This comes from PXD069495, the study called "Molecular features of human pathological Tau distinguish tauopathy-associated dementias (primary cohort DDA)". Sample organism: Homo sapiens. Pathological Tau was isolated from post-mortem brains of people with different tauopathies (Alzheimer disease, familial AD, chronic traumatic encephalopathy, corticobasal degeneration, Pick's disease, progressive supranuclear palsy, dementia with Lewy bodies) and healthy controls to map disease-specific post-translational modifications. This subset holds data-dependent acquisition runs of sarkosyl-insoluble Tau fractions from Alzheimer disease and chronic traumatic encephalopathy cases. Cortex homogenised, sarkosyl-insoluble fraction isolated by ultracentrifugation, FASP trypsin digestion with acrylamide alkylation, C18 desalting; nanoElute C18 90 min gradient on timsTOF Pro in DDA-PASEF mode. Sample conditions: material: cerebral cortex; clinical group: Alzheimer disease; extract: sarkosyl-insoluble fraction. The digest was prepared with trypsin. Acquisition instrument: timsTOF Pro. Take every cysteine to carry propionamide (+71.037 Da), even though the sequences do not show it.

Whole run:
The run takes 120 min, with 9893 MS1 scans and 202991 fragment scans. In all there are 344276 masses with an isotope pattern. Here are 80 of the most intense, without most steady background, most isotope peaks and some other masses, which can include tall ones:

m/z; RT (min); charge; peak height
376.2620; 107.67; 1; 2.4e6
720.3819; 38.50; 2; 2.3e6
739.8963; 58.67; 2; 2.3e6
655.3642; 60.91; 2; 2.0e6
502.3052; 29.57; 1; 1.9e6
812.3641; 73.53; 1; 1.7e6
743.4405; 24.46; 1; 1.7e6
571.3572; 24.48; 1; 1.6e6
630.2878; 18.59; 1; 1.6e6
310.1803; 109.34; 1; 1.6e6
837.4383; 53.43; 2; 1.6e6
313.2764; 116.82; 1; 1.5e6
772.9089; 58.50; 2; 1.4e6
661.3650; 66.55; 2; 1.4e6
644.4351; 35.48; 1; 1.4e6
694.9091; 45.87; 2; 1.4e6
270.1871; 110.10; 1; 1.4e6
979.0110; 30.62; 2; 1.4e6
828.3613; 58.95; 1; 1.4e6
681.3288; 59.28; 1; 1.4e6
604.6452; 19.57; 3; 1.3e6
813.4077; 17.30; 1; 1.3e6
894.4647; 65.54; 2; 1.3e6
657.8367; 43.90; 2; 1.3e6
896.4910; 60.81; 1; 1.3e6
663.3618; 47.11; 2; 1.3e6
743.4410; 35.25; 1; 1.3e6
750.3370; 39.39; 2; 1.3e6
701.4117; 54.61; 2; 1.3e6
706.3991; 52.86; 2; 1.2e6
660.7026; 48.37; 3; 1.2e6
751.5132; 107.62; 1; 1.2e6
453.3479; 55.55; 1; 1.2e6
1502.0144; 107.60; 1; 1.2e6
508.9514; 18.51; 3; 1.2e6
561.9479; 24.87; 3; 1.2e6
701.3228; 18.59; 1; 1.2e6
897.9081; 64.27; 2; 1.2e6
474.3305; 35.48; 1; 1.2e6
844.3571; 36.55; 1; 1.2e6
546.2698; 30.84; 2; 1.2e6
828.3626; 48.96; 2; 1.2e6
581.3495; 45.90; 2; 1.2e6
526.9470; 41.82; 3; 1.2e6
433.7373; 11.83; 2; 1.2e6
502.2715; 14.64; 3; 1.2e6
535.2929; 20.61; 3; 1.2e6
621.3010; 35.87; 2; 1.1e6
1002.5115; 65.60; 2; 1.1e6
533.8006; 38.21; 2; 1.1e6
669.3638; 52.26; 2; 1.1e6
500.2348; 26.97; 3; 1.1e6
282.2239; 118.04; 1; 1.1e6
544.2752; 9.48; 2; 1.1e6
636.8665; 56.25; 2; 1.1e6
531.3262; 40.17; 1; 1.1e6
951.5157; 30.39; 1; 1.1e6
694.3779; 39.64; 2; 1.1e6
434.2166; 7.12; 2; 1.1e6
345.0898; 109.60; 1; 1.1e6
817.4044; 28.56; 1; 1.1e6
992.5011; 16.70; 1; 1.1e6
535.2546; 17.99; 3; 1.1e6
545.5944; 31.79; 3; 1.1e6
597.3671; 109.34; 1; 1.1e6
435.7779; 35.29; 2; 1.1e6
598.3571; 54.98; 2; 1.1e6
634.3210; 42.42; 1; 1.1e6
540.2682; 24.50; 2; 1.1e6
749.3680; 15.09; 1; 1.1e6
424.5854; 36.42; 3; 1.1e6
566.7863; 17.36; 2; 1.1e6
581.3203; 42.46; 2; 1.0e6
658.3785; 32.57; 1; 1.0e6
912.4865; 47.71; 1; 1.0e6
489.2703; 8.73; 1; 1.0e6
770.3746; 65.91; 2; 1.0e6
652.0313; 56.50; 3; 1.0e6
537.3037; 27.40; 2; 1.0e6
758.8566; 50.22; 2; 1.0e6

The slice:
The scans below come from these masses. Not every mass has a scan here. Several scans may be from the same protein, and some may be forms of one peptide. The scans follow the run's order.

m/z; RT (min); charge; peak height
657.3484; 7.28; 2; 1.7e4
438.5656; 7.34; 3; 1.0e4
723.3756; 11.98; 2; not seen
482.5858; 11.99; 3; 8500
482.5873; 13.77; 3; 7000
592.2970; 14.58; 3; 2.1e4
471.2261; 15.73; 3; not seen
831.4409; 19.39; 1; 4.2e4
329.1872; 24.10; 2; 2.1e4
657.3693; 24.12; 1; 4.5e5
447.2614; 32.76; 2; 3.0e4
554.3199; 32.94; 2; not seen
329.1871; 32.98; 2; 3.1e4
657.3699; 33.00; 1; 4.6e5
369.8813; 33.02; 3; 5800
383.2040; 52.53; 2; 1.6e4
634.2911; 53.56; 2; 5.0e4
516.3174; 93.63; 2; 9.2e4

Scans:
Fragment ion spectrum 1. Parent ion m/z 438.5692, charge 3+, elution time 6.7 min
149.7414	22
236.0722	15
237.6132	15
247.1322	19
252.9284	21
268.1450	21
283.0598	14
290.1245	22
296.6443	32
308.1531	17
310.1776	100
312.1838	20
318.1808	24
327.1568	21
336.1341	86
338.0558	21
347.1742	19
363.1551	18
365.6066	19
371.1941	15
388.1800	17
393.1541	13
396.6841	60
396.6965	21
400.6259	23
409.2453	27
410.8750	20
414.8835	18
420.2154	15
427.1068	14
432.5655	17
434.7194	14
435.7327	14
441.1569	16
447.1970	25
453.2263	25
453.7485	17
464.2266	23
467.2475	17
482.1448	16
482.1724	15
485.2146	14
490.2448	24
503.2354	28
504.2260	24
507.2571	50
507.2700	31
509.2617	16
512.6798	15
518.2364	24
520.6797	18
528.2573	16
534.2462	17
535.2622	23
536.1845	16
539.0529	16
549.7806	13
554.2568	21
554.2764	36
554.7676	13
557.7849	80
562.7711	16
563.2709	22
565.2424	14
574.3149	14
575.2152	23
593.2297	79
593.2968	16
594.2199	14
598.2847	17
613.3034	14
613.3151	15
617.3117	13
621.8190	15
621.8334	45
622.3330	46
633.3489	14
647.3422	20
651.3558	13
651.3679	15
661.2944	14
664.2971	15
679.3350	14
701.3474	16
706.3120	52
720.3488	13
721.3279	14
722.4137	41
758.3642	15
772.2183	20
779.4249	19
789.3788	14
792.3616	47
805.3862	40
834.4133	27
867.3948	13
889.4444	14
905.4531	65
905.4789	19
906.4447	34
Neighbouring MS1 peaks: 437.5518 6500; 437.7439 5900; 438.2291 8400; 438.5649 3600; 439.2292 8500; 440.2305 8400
Putative IDs:
  AKTD[-18.0106]HGAEIVYK | toss-up
  AKT[-18.0106]DHGAEIVYK | long shot
Positional isomers that this scan does not fully resolve.
From: Microtubule-associated protein tau (MAPT, P10636)
Peak assignments (best match): 310.18 = y2, 557.78 = y10++, 905.45 = b9, 396.68 = b8++, 507.26 = y9++, 792.36 = b8, 622.33 = y11++ isotope, 621.83 = y11++, 722.41 = y6, 296.64 = b6++, 507.27 = a5, 409.25 = y3, 453.23 = b9++, 518.24 = b5-NH3, 535.26 = b5, 464.23 = internal KTD[-18.0106]H, 779.42 = y7, 432.57 = precursor-H2O+++, 613.32 = y11-NH3++, 371.19 = internal GAEI, 651.37 = y5, 633.35 = y5-H2O, 393.15 = internal TD[-18.0106]HG

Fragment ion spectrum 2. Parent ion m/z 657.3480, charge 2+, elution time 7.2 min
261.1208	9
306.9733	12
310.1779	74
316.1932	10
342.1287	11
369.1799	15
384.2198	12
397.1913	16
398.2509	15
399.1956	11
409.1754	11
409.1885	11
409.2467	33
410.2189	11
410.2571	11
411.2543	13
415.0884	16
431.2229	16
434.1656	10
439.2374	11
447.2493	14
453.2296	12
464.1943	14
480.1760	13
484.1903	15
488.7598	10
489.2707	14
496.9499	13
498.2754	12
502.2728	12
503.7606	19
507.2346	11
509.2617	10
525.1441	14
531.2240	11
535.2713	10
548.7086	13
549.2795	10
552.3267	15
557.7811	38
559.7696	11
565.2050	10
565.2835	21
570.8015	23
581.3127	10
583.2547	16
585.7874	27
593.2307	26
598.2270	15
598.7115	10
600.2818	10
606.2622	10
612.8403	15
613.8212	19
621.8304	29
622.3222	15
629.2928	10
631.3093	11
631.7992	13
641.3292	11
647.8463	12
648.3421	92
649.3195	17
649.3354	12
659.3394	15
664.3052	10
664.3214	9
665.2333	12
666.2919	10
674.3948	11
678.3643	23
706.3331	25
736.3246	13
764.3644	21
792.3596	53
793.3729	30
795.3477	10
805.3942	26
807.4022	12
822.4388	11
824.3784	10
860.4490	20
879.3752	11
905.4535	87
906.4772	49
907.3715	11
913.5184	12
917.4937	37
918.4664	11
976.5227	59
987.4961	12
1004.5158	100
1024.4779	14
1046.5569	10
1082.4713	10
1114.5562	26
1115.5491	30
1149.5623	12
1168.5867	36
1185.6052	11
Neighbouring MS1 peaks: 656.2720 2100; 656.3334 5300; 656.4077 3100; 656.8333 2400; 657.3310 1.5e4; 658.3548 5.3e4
Putative IDs:
  AKT[-18.0106]DHGAEIVYK | toss-up
  AKTD[-18.0106]HGAEIVYK | long shot
  AKTDHGAE[-18.0106]IVYK | long shot
Positional isomers that this scan does not fully resolve.
From: Microtubule-associated protein tau (MAPT, P10636)
Peak assignments (best match): 1004.52 = b10, 648.34 = precursor-H2O++, 905.45 = b9, 310.18 = y2, 976.52 = a10, 792.36 = b8, 557.78 = y10++, 409.25 = y3, 621.83 = y11++, 1114.56 = y10, 987.50 = b10-NH3, 453.23 = b9++, 1149.56 = b11-H2O, 535.27 = b5

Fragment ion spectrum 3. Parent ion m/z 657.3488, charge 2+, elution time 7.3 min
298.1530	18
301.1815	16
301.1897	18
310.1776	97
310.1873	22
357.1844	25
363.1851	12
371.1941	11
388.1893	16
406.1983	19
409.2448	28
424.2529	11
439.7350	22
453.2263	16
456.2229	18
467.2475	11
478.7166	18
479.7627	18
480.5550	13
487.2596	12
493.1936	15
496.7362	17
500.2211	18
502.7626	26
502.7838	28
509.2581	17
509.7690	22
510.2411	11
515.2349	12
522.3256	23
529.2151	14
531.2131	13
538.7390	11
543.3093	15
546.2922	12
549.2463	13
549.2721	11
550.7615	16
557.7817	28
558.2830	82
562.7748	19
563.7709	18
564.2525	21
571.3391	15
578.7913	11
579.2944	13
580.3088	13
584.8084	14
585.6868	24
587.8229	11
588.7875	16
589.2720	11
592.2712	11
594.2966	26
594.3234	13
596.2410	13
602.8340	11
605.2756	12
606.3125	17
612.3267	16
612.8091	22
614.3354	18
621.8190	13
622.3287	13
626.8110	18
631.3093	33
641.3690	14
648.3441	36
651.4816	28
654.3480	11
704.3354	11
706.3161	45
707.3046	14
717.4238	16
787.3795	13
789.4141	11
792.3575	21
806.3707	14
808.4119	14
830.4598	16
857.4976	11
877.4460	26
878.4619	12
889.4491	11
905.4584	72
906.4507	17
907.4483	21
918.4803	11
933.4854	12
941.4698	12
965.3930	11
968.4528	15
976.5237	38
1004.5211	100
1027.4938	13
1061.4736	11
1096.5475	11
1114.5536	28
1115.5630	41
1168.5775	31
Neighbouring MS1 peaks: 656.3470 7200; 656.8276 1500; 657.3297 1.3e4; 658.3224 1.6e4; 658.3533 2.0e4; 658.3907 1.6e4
Putative IDs:
  AKTD[-18.0106]HGAEIVYK | long shot
  AKTDHGAE[-18.0106]IVYK | long shot
  AKT[-18.0106]DHGAEIVYK | long shot
Positional isomers that this scan does not fully resolve.
From: Microtubule-associated protein tau (MAPT, P10636)
Peak assignments (best match): 1004.52 = b10, 310.18 = y2, 905.46 = b9, 976.52 = a10, 648.34 = precursor-H2O++, 557.78 = y10++, 1114.55 = y10, 409.24 = y3, 502.76 = b10++, 522.33 = y4, 792.36 = b8, 301.19 = b3, 453.23 = b9++, 621.82 = y11++, 549.27 = y10-NH3++, 371.19 = internal GAEI, 1096.55 = y10-H2O

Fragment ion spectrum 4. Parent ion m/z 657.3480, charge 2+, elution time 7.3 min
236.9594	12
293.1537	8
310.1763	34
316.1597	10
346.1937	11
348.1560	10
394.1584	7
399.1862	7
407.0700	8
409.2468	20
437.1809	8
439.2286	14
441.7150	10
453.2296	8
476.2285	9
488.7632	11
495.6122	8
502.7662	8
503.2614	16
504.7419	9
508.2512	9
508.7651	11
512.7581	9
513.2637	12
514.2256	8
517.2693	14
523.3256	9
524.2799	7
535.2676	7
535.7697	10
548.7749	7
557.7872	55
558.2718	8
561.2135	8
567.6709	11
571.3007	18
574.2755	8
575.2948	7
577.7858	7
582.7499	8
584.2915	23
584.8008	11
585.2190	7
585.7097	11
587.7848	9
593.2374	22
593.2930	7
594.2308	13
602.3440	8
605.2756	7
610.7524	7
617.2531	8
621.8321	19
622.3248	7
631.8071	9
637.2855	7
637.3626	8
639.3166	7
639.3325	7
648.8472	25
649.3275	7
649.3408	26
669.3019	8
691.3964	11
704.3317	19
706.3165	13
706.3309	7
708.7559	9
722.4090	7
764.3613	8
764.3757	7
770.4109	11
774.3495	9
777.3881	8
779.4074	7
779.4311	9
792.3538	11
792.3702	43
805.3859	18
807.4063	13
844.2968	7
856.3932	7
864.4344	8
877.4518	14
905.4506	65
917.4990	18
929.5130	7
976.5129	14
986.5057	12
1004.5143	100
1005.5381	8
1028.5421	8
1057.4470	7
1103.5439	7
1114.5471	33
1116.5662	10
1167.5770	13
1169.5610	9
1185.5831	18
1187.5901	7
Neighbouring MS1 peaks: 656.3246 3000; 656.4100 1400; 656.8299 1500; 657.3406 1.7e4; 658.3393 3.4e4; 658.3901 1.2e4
Putative IDs:
  AKT[-18.0106]DHGAEIVYK | toss-up
  AKTD[-18.0106]HGAEIVYK | long shot
Positional isomers that this scan does not fully resolve.
From: Microtubule-associated protein tau (MAPT, P10636)
Peak assignments (best match): 1004.51 = b10, 905.45 = b9, 557.79 = y10++, 792.37 = b8, 310.18 = y2, 1114.55 = y10, 584.29 = b11++, 409.25 = y3, 621.83 = y11++, 877.45 = a9, 1167.58 = b11, 986.51 = b10-H2O, 779.43 = y7, 774.35 = b8-H2O, 293.15 = y2-NH3, 574.28 = b6-H2O, 453.23 = b9++, 502.77 = b10++, 548.77 = y10-H2O++, 722.41 = y6, 764.38 = a8, 535.27 = b5, 575.29 = b11-H2O++

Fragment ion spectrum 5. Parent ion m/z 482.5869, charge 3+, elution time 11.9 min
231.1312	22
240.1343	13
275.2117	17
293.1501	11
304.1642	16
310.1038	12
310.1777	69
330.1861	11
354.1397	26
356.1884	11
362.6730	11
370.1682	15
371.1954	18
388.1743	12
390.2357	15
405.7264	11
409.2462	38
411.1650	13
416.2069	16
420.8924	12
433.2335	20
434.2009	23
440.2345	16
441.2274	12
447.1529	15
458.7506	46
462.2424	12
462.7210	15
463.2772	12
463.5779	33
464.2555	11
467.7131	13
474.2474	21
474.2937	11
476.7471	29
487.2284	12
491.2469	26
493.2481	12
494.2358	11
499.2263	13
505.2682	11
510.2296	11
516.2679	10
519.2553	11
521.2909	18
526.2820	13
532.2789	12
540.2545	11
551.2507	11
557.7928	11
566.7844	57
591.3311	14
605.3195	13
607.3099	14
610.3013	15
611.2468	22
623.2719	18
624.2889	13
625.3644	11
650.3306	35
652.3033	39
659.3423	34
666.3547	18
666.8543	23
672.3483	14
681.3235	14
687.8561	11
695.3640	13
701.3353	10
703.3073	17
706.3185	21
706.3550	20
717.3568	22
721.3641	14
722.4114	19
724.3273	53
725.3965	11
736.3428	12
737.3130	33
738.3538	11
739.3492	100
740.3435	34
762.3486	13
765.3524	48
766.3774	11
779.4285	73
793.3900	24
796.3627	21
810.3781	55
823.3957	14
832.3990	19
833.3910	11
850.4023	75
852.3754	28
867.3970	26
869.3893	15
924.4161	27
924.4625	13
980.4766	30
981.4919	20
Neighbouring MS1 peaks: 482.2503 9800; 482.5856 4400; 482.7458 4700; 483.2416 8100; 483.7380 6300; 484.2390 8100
Putative IDs:
  AK[+114.0429]TDHGAEIVYK | very likely
From: Microtubule-associated protein tau (MAPT, P10636)
Peak assignments: 779.43 = y7, 310.18 = y2, 566.78 = y10++, 724.33 = b6, 458.75 = y8++, 409.25 = y3, 650.33 = b11++, 924.42 = b8, 354.14 = internal TDH, 706.32 = b6-H2O, 722.41 = y6, 371.20 = internal GAEI, 462.72 = b8++, 411.17 = internal TDHG, 687.86 = y11++, 362.67 = b6++, 505.27 = internal EIVY, 293.15 = y2-NH3, 519.26 = b9++, 516.27 = y9++

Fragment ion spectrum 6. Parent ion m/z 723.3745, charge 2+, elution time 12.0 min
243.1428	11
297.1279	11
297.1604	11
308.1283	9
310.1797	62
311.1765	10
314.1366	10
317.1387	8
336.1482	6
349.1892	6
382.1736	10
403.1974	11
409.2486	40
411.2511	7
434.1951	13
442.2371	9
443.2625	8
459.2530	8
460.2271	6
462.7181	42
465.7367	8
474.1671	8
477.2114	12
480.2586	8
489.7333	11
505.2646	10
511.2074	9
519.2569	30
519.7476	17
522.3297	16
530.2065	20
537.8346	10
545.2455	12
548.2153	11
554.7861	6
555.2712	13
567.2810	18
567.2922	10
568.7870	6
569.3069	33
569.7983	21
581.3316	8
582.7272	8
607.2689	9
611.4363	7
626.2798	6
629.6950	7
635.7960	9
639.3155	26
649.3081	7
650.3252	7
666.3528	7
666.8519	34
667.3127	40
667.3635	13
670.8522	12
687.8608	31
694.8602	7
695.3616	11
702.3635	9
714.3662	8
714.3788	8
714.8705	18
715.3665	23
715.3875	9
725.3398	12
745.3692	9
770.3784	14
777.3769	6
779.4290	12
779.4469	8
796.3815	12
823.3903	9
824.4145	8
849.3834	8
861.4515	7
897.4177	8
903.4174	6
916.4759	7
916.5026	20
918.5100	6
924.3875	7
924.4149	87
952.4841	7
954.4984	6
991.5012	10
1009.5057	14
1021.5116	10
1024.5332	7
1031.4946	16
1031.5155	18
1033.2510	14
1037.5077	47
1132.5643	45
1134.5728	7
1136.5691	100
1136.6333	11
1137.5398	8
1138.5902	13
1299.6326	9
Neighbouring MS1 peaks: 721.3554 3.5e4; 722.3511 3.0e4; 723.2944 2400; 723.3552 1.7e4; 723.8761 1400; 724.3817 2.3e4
Same neutral mass as scan 5, at another charge and at about the same time. Shared peaks include scan 5's b8, b8++, b9++, b11++, y2, y3, y7 and y11++.
Putative IDs:
  AK[+114.0429]TDHGAEIVYK | very likely
From: Microtubule-associated protein tau (MAPT, P10636)
Peak assignments: 1136.57 = b10, 924.41 = b8, 310.18 = y2, 1037.51 = b9, 1132.56 = y10, 462.72 = b8++, 409.25 = y3, 667.31 = b5, 687.86 = y11++, 519.26 = b9++, 715.37 = precursor-NH3++ isotope, 1031.52 = y9, 714.87 = precursor-NH3++, 522.33 = y4, 1009.51 = a9, 779.43 = y7, 297.16 = b2-NH3, 505.26 = internal EIVY, 1299.63 = b11, 714.37 = precursor-H2O++, 916.48 = y8, 650.33 = b11++, 649.31 = b5-H2O, 777.38 = b7-H2O, 568.79 = b10++

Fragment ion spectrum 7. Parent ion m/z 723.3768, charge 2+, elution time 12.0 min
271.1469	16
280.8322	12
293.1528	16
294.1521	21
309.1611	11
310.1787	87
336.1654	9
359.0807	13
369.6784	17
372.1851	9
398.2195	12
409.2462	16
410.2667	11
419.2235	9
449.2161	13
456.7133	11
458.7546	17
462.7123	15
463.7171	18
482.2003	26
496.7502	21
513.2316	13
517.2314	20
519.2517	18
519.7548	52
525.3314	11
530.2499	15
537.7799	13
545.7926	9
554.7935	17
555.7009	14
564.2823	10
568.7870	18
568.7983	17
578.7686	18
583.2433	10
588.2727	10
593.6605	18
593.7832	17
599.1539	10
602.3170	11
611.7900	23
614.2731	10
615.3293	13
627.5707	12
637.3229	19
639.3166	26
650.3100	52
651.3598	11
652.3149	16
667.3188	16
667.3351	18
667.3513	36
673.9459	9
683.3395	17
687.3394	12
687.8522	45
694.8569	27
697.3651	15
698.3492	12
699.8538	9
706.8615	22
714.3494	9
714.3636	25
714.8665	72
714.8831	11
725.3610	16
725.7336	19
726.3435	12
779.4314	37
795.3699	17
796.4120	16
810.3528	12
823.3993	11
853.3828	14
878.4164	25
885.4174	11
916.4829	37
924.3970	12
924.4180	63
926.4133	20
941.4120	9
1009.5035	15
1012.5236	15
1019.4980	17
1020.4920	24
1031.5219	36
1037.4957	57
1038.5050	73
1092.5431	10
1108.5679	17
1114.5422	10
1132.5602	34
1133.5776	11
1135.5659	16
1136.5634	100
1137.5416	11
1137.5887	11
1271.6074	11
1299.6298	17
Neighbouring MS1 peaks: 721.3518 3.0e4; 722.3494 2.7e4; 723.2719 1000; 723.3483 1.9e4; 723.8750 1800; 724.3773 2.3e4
Same neutral mass as scan 5, at another charge and at about the same time. Shared peaks include that scan's b8, b8++, b9++, y2, y3, y7, y8++ and y11++.
Putative IDs:
  AK[+114.0429]TDHGAEIVYK | very likely
From: Microtubule-associated protein tau (MAPT, P10636)
Peak assignments: 1136.56 = b10, 310.18 = y2, 1038.51 = b9 isotope, 714.87 = precursor-NH3++, 924.42 = b8, 1037.50 = b9, 650.31 = b11++, 687.85 = y11++, 916.48 = y8, 779.43 = y7, 1031.52 = y9, 1132.56 = y10, 639.32 = a5, 714.36 = precursor-H2O++, 1020.49 = b9-NH3, 519.25 = b9++, 568.79 = b10++, 1019.50 = b9-H2O, 1299.63 = b11, 1108.57 = a10, 458.75 = y8++, 795.37 = b7, 667.32 = b5, 293.15 = y2-NH3, 409.25 = y3, 1009.50 = a9, 530.25 = b4, 462.71 = b8++, 513.23 = b4-NH3, 651.36 = y5, 1114.54 = y10-H2O

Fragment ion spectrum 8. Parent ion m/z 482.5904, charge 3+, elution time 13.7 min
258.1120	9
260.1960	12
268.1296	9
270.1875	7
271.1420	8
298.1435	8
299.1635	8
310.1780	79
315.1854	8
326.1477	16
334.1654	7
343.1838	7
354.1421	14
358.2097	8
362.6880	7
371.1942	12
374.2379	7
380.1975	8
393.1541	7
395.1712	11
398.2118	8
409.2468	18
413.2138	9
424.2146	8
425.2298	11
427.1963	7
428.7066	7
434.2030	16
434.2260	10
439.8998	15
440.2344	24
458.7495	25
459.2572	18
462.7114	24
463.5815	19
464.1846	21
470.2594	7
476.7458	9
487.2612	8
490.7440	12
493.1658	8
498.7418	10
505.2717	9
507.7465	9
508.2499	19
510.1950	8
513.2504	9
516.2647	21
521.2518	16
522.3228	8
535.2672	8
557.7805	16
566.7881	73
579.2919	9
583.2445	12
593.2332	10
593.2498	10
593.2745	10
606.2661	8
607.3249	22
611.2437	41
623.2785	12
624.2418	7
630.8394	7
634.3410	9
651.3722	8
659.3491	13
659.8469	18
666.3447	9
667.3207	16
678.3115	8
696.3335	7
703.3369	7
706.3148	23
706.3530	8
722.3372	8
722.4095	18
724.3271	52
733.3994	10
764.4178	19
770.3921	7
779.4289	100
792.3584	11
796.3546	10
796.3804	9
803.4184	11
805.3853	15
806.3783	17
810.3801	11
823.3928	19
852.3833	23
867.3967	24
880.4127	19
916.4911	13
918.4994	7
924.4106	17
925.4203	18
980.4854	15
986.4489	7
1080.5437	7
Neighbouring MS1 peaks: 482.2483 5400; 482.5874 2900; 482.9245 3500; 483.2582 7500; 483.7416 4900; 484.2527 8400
Same neutral mass as scan 7, at another charge, but 2 min later. Recurring here: scan 7's b8, b8++, y2, y3, y5, y7, y8 and y8++.
Putative IDs:
  AK[+114.0429]TDHGAEIVYK | very likely
From: Microtubule-associated protein tau (MAPT, P10636)
Peak assignments: 779.43 = y7, 310.18 = y2, 566.79 = y10++, 724.33 = b6, 458.75 = y8++, 462.71 = b8++, 706.31 = b6-H2O, 516.26 = y9++, 925.42 = b8 isotope, 409.25 = y3, 722.41 = y6, 924.41 = b8, 557.78 = y10-H2O++, 667.32 = b5, 354.14 = internal TDH, 916.49 = y8, 371.19 = internal GAEI, 395.17 = internal HGAE, 507.75 = y9-NH3++, 634.34 = y5-NH3, 651.37 = y5, 522.32 = y4, 334.17 = b5++

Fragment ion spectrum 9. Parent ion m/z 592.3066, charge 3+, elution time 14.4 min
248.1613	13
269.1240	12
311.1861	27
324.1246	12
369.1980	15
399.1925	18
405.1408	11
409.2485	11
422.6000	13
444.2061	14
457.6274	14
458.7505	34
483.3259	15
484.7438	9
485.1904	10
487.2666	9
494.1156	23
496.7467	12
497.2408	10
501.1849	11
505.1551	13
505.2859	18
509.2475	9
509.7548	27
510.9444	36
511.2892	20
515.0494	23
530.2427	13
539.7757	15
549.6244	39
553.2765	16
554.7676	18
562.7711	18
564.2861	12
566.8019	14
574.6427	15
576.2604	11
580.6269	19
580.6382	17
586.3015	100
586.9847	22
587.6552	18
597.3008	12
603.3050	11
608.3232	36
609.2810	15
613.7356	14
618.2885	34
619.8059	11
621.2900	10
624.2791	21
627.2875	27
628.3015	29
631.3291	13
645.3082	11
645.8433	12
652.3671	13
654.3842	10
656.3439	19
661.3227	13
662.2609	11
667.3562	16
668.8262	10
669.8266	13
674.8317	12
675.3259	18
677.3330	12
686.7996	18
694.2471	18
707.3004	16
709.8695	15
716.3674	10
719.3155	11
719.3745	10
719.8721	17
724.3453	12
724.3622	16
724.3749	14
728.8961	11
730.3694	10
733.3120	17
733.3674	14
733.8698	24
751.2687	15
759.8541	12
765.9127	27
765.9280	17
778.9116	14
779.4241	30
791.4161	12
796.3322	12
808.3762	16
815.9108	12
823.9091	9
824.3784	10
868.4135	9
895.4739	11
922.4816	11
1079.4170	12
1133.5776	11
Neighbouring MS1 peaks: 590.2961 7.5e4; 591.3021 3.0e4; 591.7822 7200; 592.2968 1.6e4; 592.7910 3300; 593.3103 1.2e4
Against scan 8, this peptide measures about 329.15 Da heavier. The peaks in common include scan 8's y3, y7 and y8++. Moved by the same mass, divided by the ion's charge: scan 8's b8++ to 627.29 (b12++ here).
Putative IDs:
  EN[+0.9840]AKAKTDHGAEIVYK | very likely
From: Microtubule-associated protein tau (MAPT, P10636)
Peak assignments: 586.30 = precursor-H2O+++, 510.94 = y14+++, 458.75 = y8++, 618.29 = b12-H2O++, 779.42 = y7, 627.29 = b12++, 765.91 = y14++, 733.87 = b14++ isotope, 675.33 = b13-NH3++, 562.77 = b11++, 724.36 = b14-H2O++, 733.37 = b14++, 444.21 = b4, 674.83 = b13-H2O++, 409.25 = y3, 497.24 = b5-H2O, 487.27 = y13+++

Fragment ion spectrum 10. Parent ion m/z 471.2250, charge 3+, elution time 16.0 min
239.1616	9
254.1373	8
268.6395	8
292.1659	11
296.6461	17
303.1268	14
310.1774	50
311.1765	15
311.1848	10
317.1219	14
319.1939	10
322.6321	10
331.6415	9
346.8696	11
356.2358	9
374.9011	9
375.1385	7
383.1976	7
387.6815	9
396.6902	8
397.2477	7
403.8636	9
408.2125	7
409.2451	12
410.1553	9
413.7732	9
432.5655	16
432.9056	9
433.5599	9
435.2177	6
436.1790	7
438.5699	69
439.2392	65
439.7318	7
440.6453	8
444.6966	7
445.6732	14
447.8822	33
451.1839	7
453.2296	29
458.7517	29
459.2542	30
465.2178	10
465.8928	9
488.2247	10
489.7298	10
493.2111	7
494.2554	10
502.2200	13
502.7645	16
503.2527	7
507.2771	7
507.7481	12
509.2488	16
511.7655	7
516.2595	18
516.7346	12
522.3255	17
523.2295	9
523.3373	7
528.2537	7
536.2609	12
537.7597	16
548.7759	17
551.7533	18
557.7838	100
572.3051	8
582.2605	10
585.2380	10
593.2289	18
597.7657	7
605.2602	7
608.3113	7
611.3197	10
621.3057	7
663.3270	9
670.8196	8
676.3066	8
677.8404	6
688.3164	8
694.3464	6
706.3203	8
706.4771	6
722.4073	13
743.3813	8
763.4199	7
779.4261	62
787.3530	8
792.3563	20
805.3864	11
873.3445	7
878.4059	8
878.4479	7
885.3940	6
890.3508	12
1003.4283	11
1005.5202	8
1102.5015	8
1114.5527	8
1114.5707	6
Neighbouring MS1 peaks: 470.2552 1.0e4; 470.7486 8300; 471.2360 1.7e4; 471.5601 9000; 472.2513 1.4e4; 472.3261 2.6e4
Against scan 6, the neutral mass is about 34.08 Da lighter. Shared peaks include that scan's y2, y3, y4 and y7. Shifted by that mass, divided by the ion's charge: that scan's b8 to 890.35, b8++ to 445.67, b9 to 1003.43, b9++ to 502.22, b10 to 1102.50.
Putative IDs:
  AKT[+79.9663]DHGAEIVYK | near certain
From: Microtubule-associated protein tau (MAPT, P10636)
Peak assignments: 557.78 = y10-H3PO4++, 438.57 = precursor-H3PO4+++, 779.43 = y7, 310.18 = y2, 459.25 = y8++ isotope, 458.75 = y8++, 453.23 = b9-H3PO4++, 792.36 = b8-H3PO4, 516.26 = y9++, 551.75 = b10++, 296.65 = b6-H3PO4++, 522.33 = y4, 502.76 = b10-H3PO4++, 317.12 = b5++, 445.67 = b8++, 502.22 = b9++, 722.41 = y6, 507.75 = y9-NH3++, 890.35 = b8, 409.25 = y3, 1003.43 = b9, 292.17 = y2-H2O, 465.22 = precursor-H2O+++, 663.33 = b7-H3PO4, 1114.55 = y10-H3PO4, 396.69 = b8-H3PO4++, 1102.50 = b10, 670.82 = y11++, 493.21 = b9-H2O++, 597.77 = y10-H2O++

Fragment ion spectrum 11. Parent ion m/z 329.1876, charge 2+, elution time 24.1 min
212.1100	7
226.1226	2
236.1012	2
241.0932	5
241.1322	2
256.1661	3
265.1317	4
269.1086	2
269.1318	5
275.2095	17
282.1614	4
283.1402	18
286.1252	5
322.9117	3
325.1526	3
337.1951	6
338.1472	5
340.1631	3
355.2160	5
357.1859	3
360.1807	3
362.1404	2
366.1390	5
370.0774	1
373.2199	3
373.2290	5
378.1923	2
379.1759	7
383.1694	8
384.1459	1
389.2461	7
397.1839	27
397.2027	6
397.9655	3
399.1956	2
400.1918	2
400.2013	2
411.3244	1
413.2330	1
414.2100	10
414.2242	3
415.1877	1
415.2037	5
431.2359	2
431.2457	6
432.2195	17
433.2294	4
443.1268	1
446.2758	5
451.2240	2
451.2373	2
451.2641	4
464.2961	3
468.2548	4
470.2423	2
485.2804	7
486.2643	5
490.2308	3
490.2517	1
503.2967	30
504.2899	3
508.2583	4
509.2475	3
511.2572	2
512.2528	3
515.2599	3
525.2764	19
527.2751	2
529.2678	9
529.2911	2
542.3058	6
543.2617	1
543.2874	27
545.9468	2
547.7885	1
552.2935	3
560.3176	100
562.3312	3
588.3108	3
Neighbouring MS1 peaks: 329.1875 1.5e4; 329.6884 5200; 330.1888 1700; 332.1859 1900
Putative IDs:
  PGGGNKK | near certain
From: Microtubule-associated protein tau (MAPT, P10636)
Peak assignments: 560.32 = y6, 503.30 = y5, 543.29 = y6-NH3, 275.21 = y2, 383.17 = b5, 486.26 = y5-NH3, 446.28 = y4, 366.14 = b5-NH3

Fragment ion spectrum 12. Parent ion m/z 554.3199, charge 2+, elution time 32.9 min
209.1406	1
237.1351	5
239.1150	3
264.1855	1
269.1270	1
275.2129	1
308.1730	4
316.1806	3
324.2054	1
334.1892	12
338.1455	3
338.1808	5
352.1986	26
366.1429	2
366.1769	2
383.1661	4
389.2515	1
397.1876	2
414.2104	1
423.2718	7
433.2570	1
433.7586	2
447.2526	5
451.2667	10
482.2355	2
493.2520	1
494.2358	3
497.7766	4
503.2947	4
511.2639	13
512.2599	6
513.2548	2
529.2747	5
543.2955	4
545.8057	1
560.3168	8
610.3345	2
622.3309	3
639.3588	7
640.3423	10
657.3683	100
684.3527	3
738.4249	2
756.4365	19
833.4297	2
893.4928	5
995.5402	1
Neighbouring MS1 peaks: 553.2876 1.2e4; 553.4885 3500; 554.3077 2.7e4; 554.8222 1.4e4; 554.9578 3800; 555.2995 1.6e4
Relative to scan 11, the neutral mass is about 450.26 Da heavier. The peaks in common include that scan's y5 and y6. Moved by the same mass: scan 11's b5 to 833.43 (b9 here).
Putative IDs:
  ITHVPGGGNKK | near certain
From: Microtubule-associated protein tau (MAPT, P10636)
Peak assignments: 657.37 = y7, 352.20 = b3, 756.44 = y8, 511.26 = internal PGGGNK, 334.19 = b3-H2O, 451.27 = b4, 640.34 = y7-NH3, 560.32 = y6, 423.27 = a4, 447.25 = y9++, 893.49 = y9, 338.18 = internal THV, 237.14 = internal HV, 503.29 = y5, 383.17 = internal PGGGN, 497.78 = y10++, 543.30 = y6-NH3, 239.12 = internal TH, 833.43 = b9, 269.13 = internal PGGG, 389.25 = y3, 545.81 = precursor-NH3++, 324.21 = a3, 209.14 = internal HV-CO, 433.26 = b4-H2O

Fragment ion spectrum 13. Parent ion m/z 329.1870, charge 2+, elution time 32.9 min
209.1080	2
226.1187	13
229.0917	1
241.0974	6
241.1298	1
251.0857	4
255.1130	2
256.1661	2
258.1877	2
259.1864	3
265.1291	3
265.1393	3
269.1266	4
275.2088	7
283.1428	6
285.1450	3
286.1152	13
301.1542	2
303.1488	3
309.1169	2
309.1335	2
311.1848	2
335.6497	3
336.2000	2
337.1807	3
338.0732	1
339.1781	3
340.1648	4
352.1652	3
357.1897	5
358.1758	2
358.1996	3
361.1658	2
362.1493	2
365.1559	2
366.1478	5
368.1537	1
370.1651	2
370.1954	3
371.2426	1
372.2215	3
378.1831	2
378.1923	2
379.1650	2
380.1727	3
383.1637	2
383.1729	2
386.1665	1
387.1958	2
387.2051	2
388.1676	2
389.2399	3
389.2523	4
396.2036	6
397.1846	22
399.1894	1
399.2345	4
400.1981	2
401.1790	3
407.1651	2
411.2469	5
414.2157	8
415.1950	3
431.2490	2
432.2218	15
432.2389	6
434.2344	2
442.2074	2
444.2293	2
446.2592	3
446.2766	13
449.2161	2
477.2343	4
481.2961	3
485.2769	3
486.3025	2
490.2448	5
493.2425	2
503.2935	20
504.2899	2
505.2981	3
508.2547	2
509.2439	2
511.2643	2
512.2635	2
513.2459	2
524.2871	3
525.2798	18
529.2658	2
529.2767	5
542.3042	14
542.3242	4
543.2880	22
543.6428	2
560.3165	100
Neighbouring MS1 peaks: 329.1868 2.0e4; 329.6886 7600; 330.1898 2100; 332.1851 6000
The same precursor as scan 11, but 9 min later. Shared peaks include scan 11's b5, y2, y4, y5 and y6.
Putative IDs:
  PGGGNKK | near certain
From: Microtubule-associated protein tau (MAPT, P10636)
Peak assignments: 560.32 = y6, 543.29 = y6-NH3, 503.29 = y5, 286.12 = internal GGGN, 446.28 = y4, 275.21 = y2, 366.15 = b5-NH3, 357.19 = internal GGNK, 389.25 = y3, 269.13 = b4, 372.22 = y3-NH3, 383.16 = b5, 365.16 = b5-H2O, 511.26 = b6, 371.24 = y3-H2O, 241.13 = a4, 229.09 = internal GGN

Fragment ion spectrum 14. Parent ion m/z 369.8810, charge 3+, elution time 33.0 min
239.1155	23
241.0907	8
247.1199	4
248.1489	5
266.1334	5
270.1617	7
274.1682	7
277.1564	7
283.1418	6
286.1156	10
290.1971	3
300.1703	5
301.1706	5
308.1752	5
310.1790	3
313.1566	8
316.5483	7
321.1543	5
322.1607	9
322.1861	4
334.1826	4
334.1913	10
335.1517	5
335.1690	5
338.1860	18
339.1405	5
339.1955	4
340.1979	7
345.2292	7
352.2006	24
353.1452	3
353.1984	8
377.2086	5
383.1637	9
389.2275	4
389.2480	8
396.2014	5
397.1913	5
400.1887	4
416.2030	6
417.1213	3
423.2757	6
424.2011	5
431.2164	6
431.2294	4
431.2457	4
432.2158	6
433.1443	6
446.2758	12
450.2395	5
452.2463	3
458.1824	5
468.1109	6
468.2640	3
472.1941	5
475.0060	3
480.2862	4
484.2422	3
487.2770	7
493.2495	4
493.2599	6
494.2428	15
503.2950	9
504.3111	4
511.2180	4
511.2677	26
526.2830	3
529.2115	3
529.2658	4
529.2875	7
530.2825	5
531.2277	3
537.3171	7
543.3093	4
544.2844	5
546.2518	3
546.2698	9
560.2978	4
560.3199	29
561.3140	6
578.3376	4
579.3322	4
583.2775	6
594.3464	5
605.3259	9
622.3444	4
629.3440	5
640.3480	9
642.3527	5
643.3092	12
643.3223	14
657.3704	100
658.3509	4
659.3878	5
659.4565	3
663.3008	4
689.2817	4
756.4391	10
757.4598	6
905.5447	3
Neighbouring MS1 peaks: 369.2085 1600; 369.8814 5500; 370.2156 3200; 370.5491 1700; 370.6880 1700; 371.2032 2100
Same neutral mass as scan 12, at another charge and at about the same time. Shared peaks include scan 12's b3, y3, y5, y6, y7 and y8.
Putative IDs:
  ITHVPGGGNKK | near certain
From: Microtubule-associated protein tau (MAPT, P10636)
Peak assignments: 657.37 = y7, 560.32 = y6, 511.27 = internal PGGGNK, 352.20 = b3, 338.19 = internal THV, 446.28 = y4, 286.12 = internal GGGN, 756.44 = y8, 334.19 = b3-H2O, 503.30 = y5, 640.35 = y7-NH3, 389.25 = y3, 300.17 = internal GNK

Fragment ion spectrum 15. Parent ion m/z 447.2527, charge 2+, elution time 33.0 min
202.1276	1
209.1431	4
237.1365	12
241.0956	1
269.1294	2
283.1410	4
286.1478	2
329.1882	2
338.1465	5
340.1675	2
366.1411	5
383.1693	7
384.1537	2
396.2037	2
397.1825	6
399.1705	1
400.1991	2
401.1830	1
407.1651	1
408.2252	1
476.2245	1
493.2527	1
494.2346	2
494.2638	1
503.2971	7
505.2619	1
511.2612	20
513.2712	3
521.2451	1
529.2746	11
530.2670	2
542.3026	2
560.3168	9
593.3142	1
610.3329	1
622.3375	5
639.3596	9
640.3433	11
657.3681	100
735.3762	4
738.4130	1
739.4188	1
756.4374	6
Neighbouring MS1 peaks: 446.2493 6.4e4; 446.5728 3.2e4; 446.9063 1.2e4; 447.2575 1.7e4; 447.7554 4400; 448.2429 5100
Against scan 14, the neutral mass is about 214.13 Da lighter. Recurring here: that scan's y5, y6, y7 and y8.
Putative IDs:
  HVPGGGNKK | near certain
From: Microtubule-associated protein tau (MAPT, P10636)
Peak assignments: 657.37 = y7, 511.26 = internal PGGGNK, 237.14 = b2, 640.34 = y7-NH3, 560.32 = y6, 503.30 = y5, 383.17 = internal PGGGN, 756.44 = y8, 209.14 = a2, 329.19 = y7++, 739.42 = y8-NH3

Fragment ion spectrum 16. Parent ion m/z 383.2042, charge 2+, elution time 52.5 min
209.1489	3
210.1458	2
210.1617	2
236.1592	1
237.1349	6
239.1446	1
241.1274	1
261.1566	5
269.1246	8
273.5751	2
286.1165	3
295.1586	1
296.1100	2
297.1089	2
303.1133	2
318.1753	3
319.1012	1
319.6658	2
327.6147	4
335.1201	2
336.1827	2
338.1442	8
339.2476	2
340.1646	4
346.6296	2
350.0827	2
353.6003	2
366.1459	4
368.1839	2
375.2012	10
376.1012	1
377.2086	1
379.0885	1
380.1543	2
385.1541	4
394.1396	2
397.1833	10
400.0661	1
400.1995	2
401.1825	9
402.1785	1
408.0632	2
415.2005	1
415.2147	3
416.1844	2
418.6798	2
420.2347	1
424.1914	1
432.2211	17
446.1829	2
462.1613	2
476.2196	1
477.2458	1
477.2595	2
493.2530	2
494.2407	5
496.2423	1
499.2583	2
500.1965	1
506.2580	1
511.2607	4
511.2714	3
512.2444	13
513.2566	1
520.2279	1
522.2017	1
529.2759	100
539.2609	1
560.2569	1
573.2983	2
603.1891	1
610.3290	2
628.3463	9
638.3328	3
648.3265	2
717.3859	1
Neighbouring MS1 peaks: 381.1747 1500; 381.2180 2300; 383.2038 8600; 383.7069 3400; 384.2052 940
Against scan 15, the neutral mass is about 128.10 Da lighter. The peaks in common include scan 15's b2. Shifted by that mass: scan 15's y5 to 375.20 (y4 here), y6 to 432.22 (y5 here), y7 to 529.28 (y6 here), y8 to 628.35 (y7 here).
Putative IDs:
  HVPGGGNK | near certain
From: Microtubule-associated protein tau (MAPT, P10636)
Peak assignments: 529.28 = y6, 432.22 = y5, 512.24 = y6-NH3, 375.20 = y4, 628.35 = y7, 269.12 = internal PGGG, 237.13 = b2, 261.16 = y2, 286.12 = internal GGGN, 318.18 = y3, 415.20 = y5-NH3

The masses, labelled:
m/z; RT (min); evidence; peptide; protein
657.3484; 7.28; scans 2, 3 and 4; AKT[-18.0106]DHGAEIVYK (site uncertain); MAPT
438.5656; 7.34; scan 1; AKTD[-18.0106]HGAEIVYK (site uncertain); MAPT
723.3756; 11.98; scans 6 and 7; AK[+114.0429]TDHGAEIVYK; MAPT
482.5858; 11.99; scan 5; AK[+114.0429]TDHGAEIVYK; MAPT
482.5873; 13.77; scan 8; AK[+114.0429]TDHGAEIVYK; MAPT
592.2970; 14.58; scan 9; EN[+0.9840]AKAKTDHGAEIVYK; MAPT
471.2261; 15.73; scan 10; AKT[+79.9663]DHGAEIVYK; MAPT
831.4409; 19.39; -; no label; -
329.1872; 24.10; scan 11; PGGGNKK; MAPT
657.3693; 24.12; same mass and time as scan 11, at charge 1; PGGGNKK; MAPT
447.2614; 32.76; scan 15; HVPGGGNKK; MAPT
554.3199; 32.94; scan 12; ITHVPGGGNKK; MAPT
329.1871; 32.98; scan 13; PGGGNKK; MAPT
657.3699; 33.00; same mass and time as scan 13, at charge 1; PGGGNKK; MAPT
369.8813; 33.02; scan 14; ITHVPGGGNKK; MAPT
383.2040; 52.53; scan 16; HVPGGGNK; MAPT
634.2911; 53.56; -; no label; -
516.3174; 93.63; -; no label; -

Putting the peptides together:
- Scans 1, 2, 3, 4, 5, 6, 7, 8, 9, 10, 11, 12, 13, 14, 15 and 16: 6 peptides of Microtubule-associated protein tau (MAPT, P10636). These scans cover residues 677-687 and 697-712 of its 758 residues.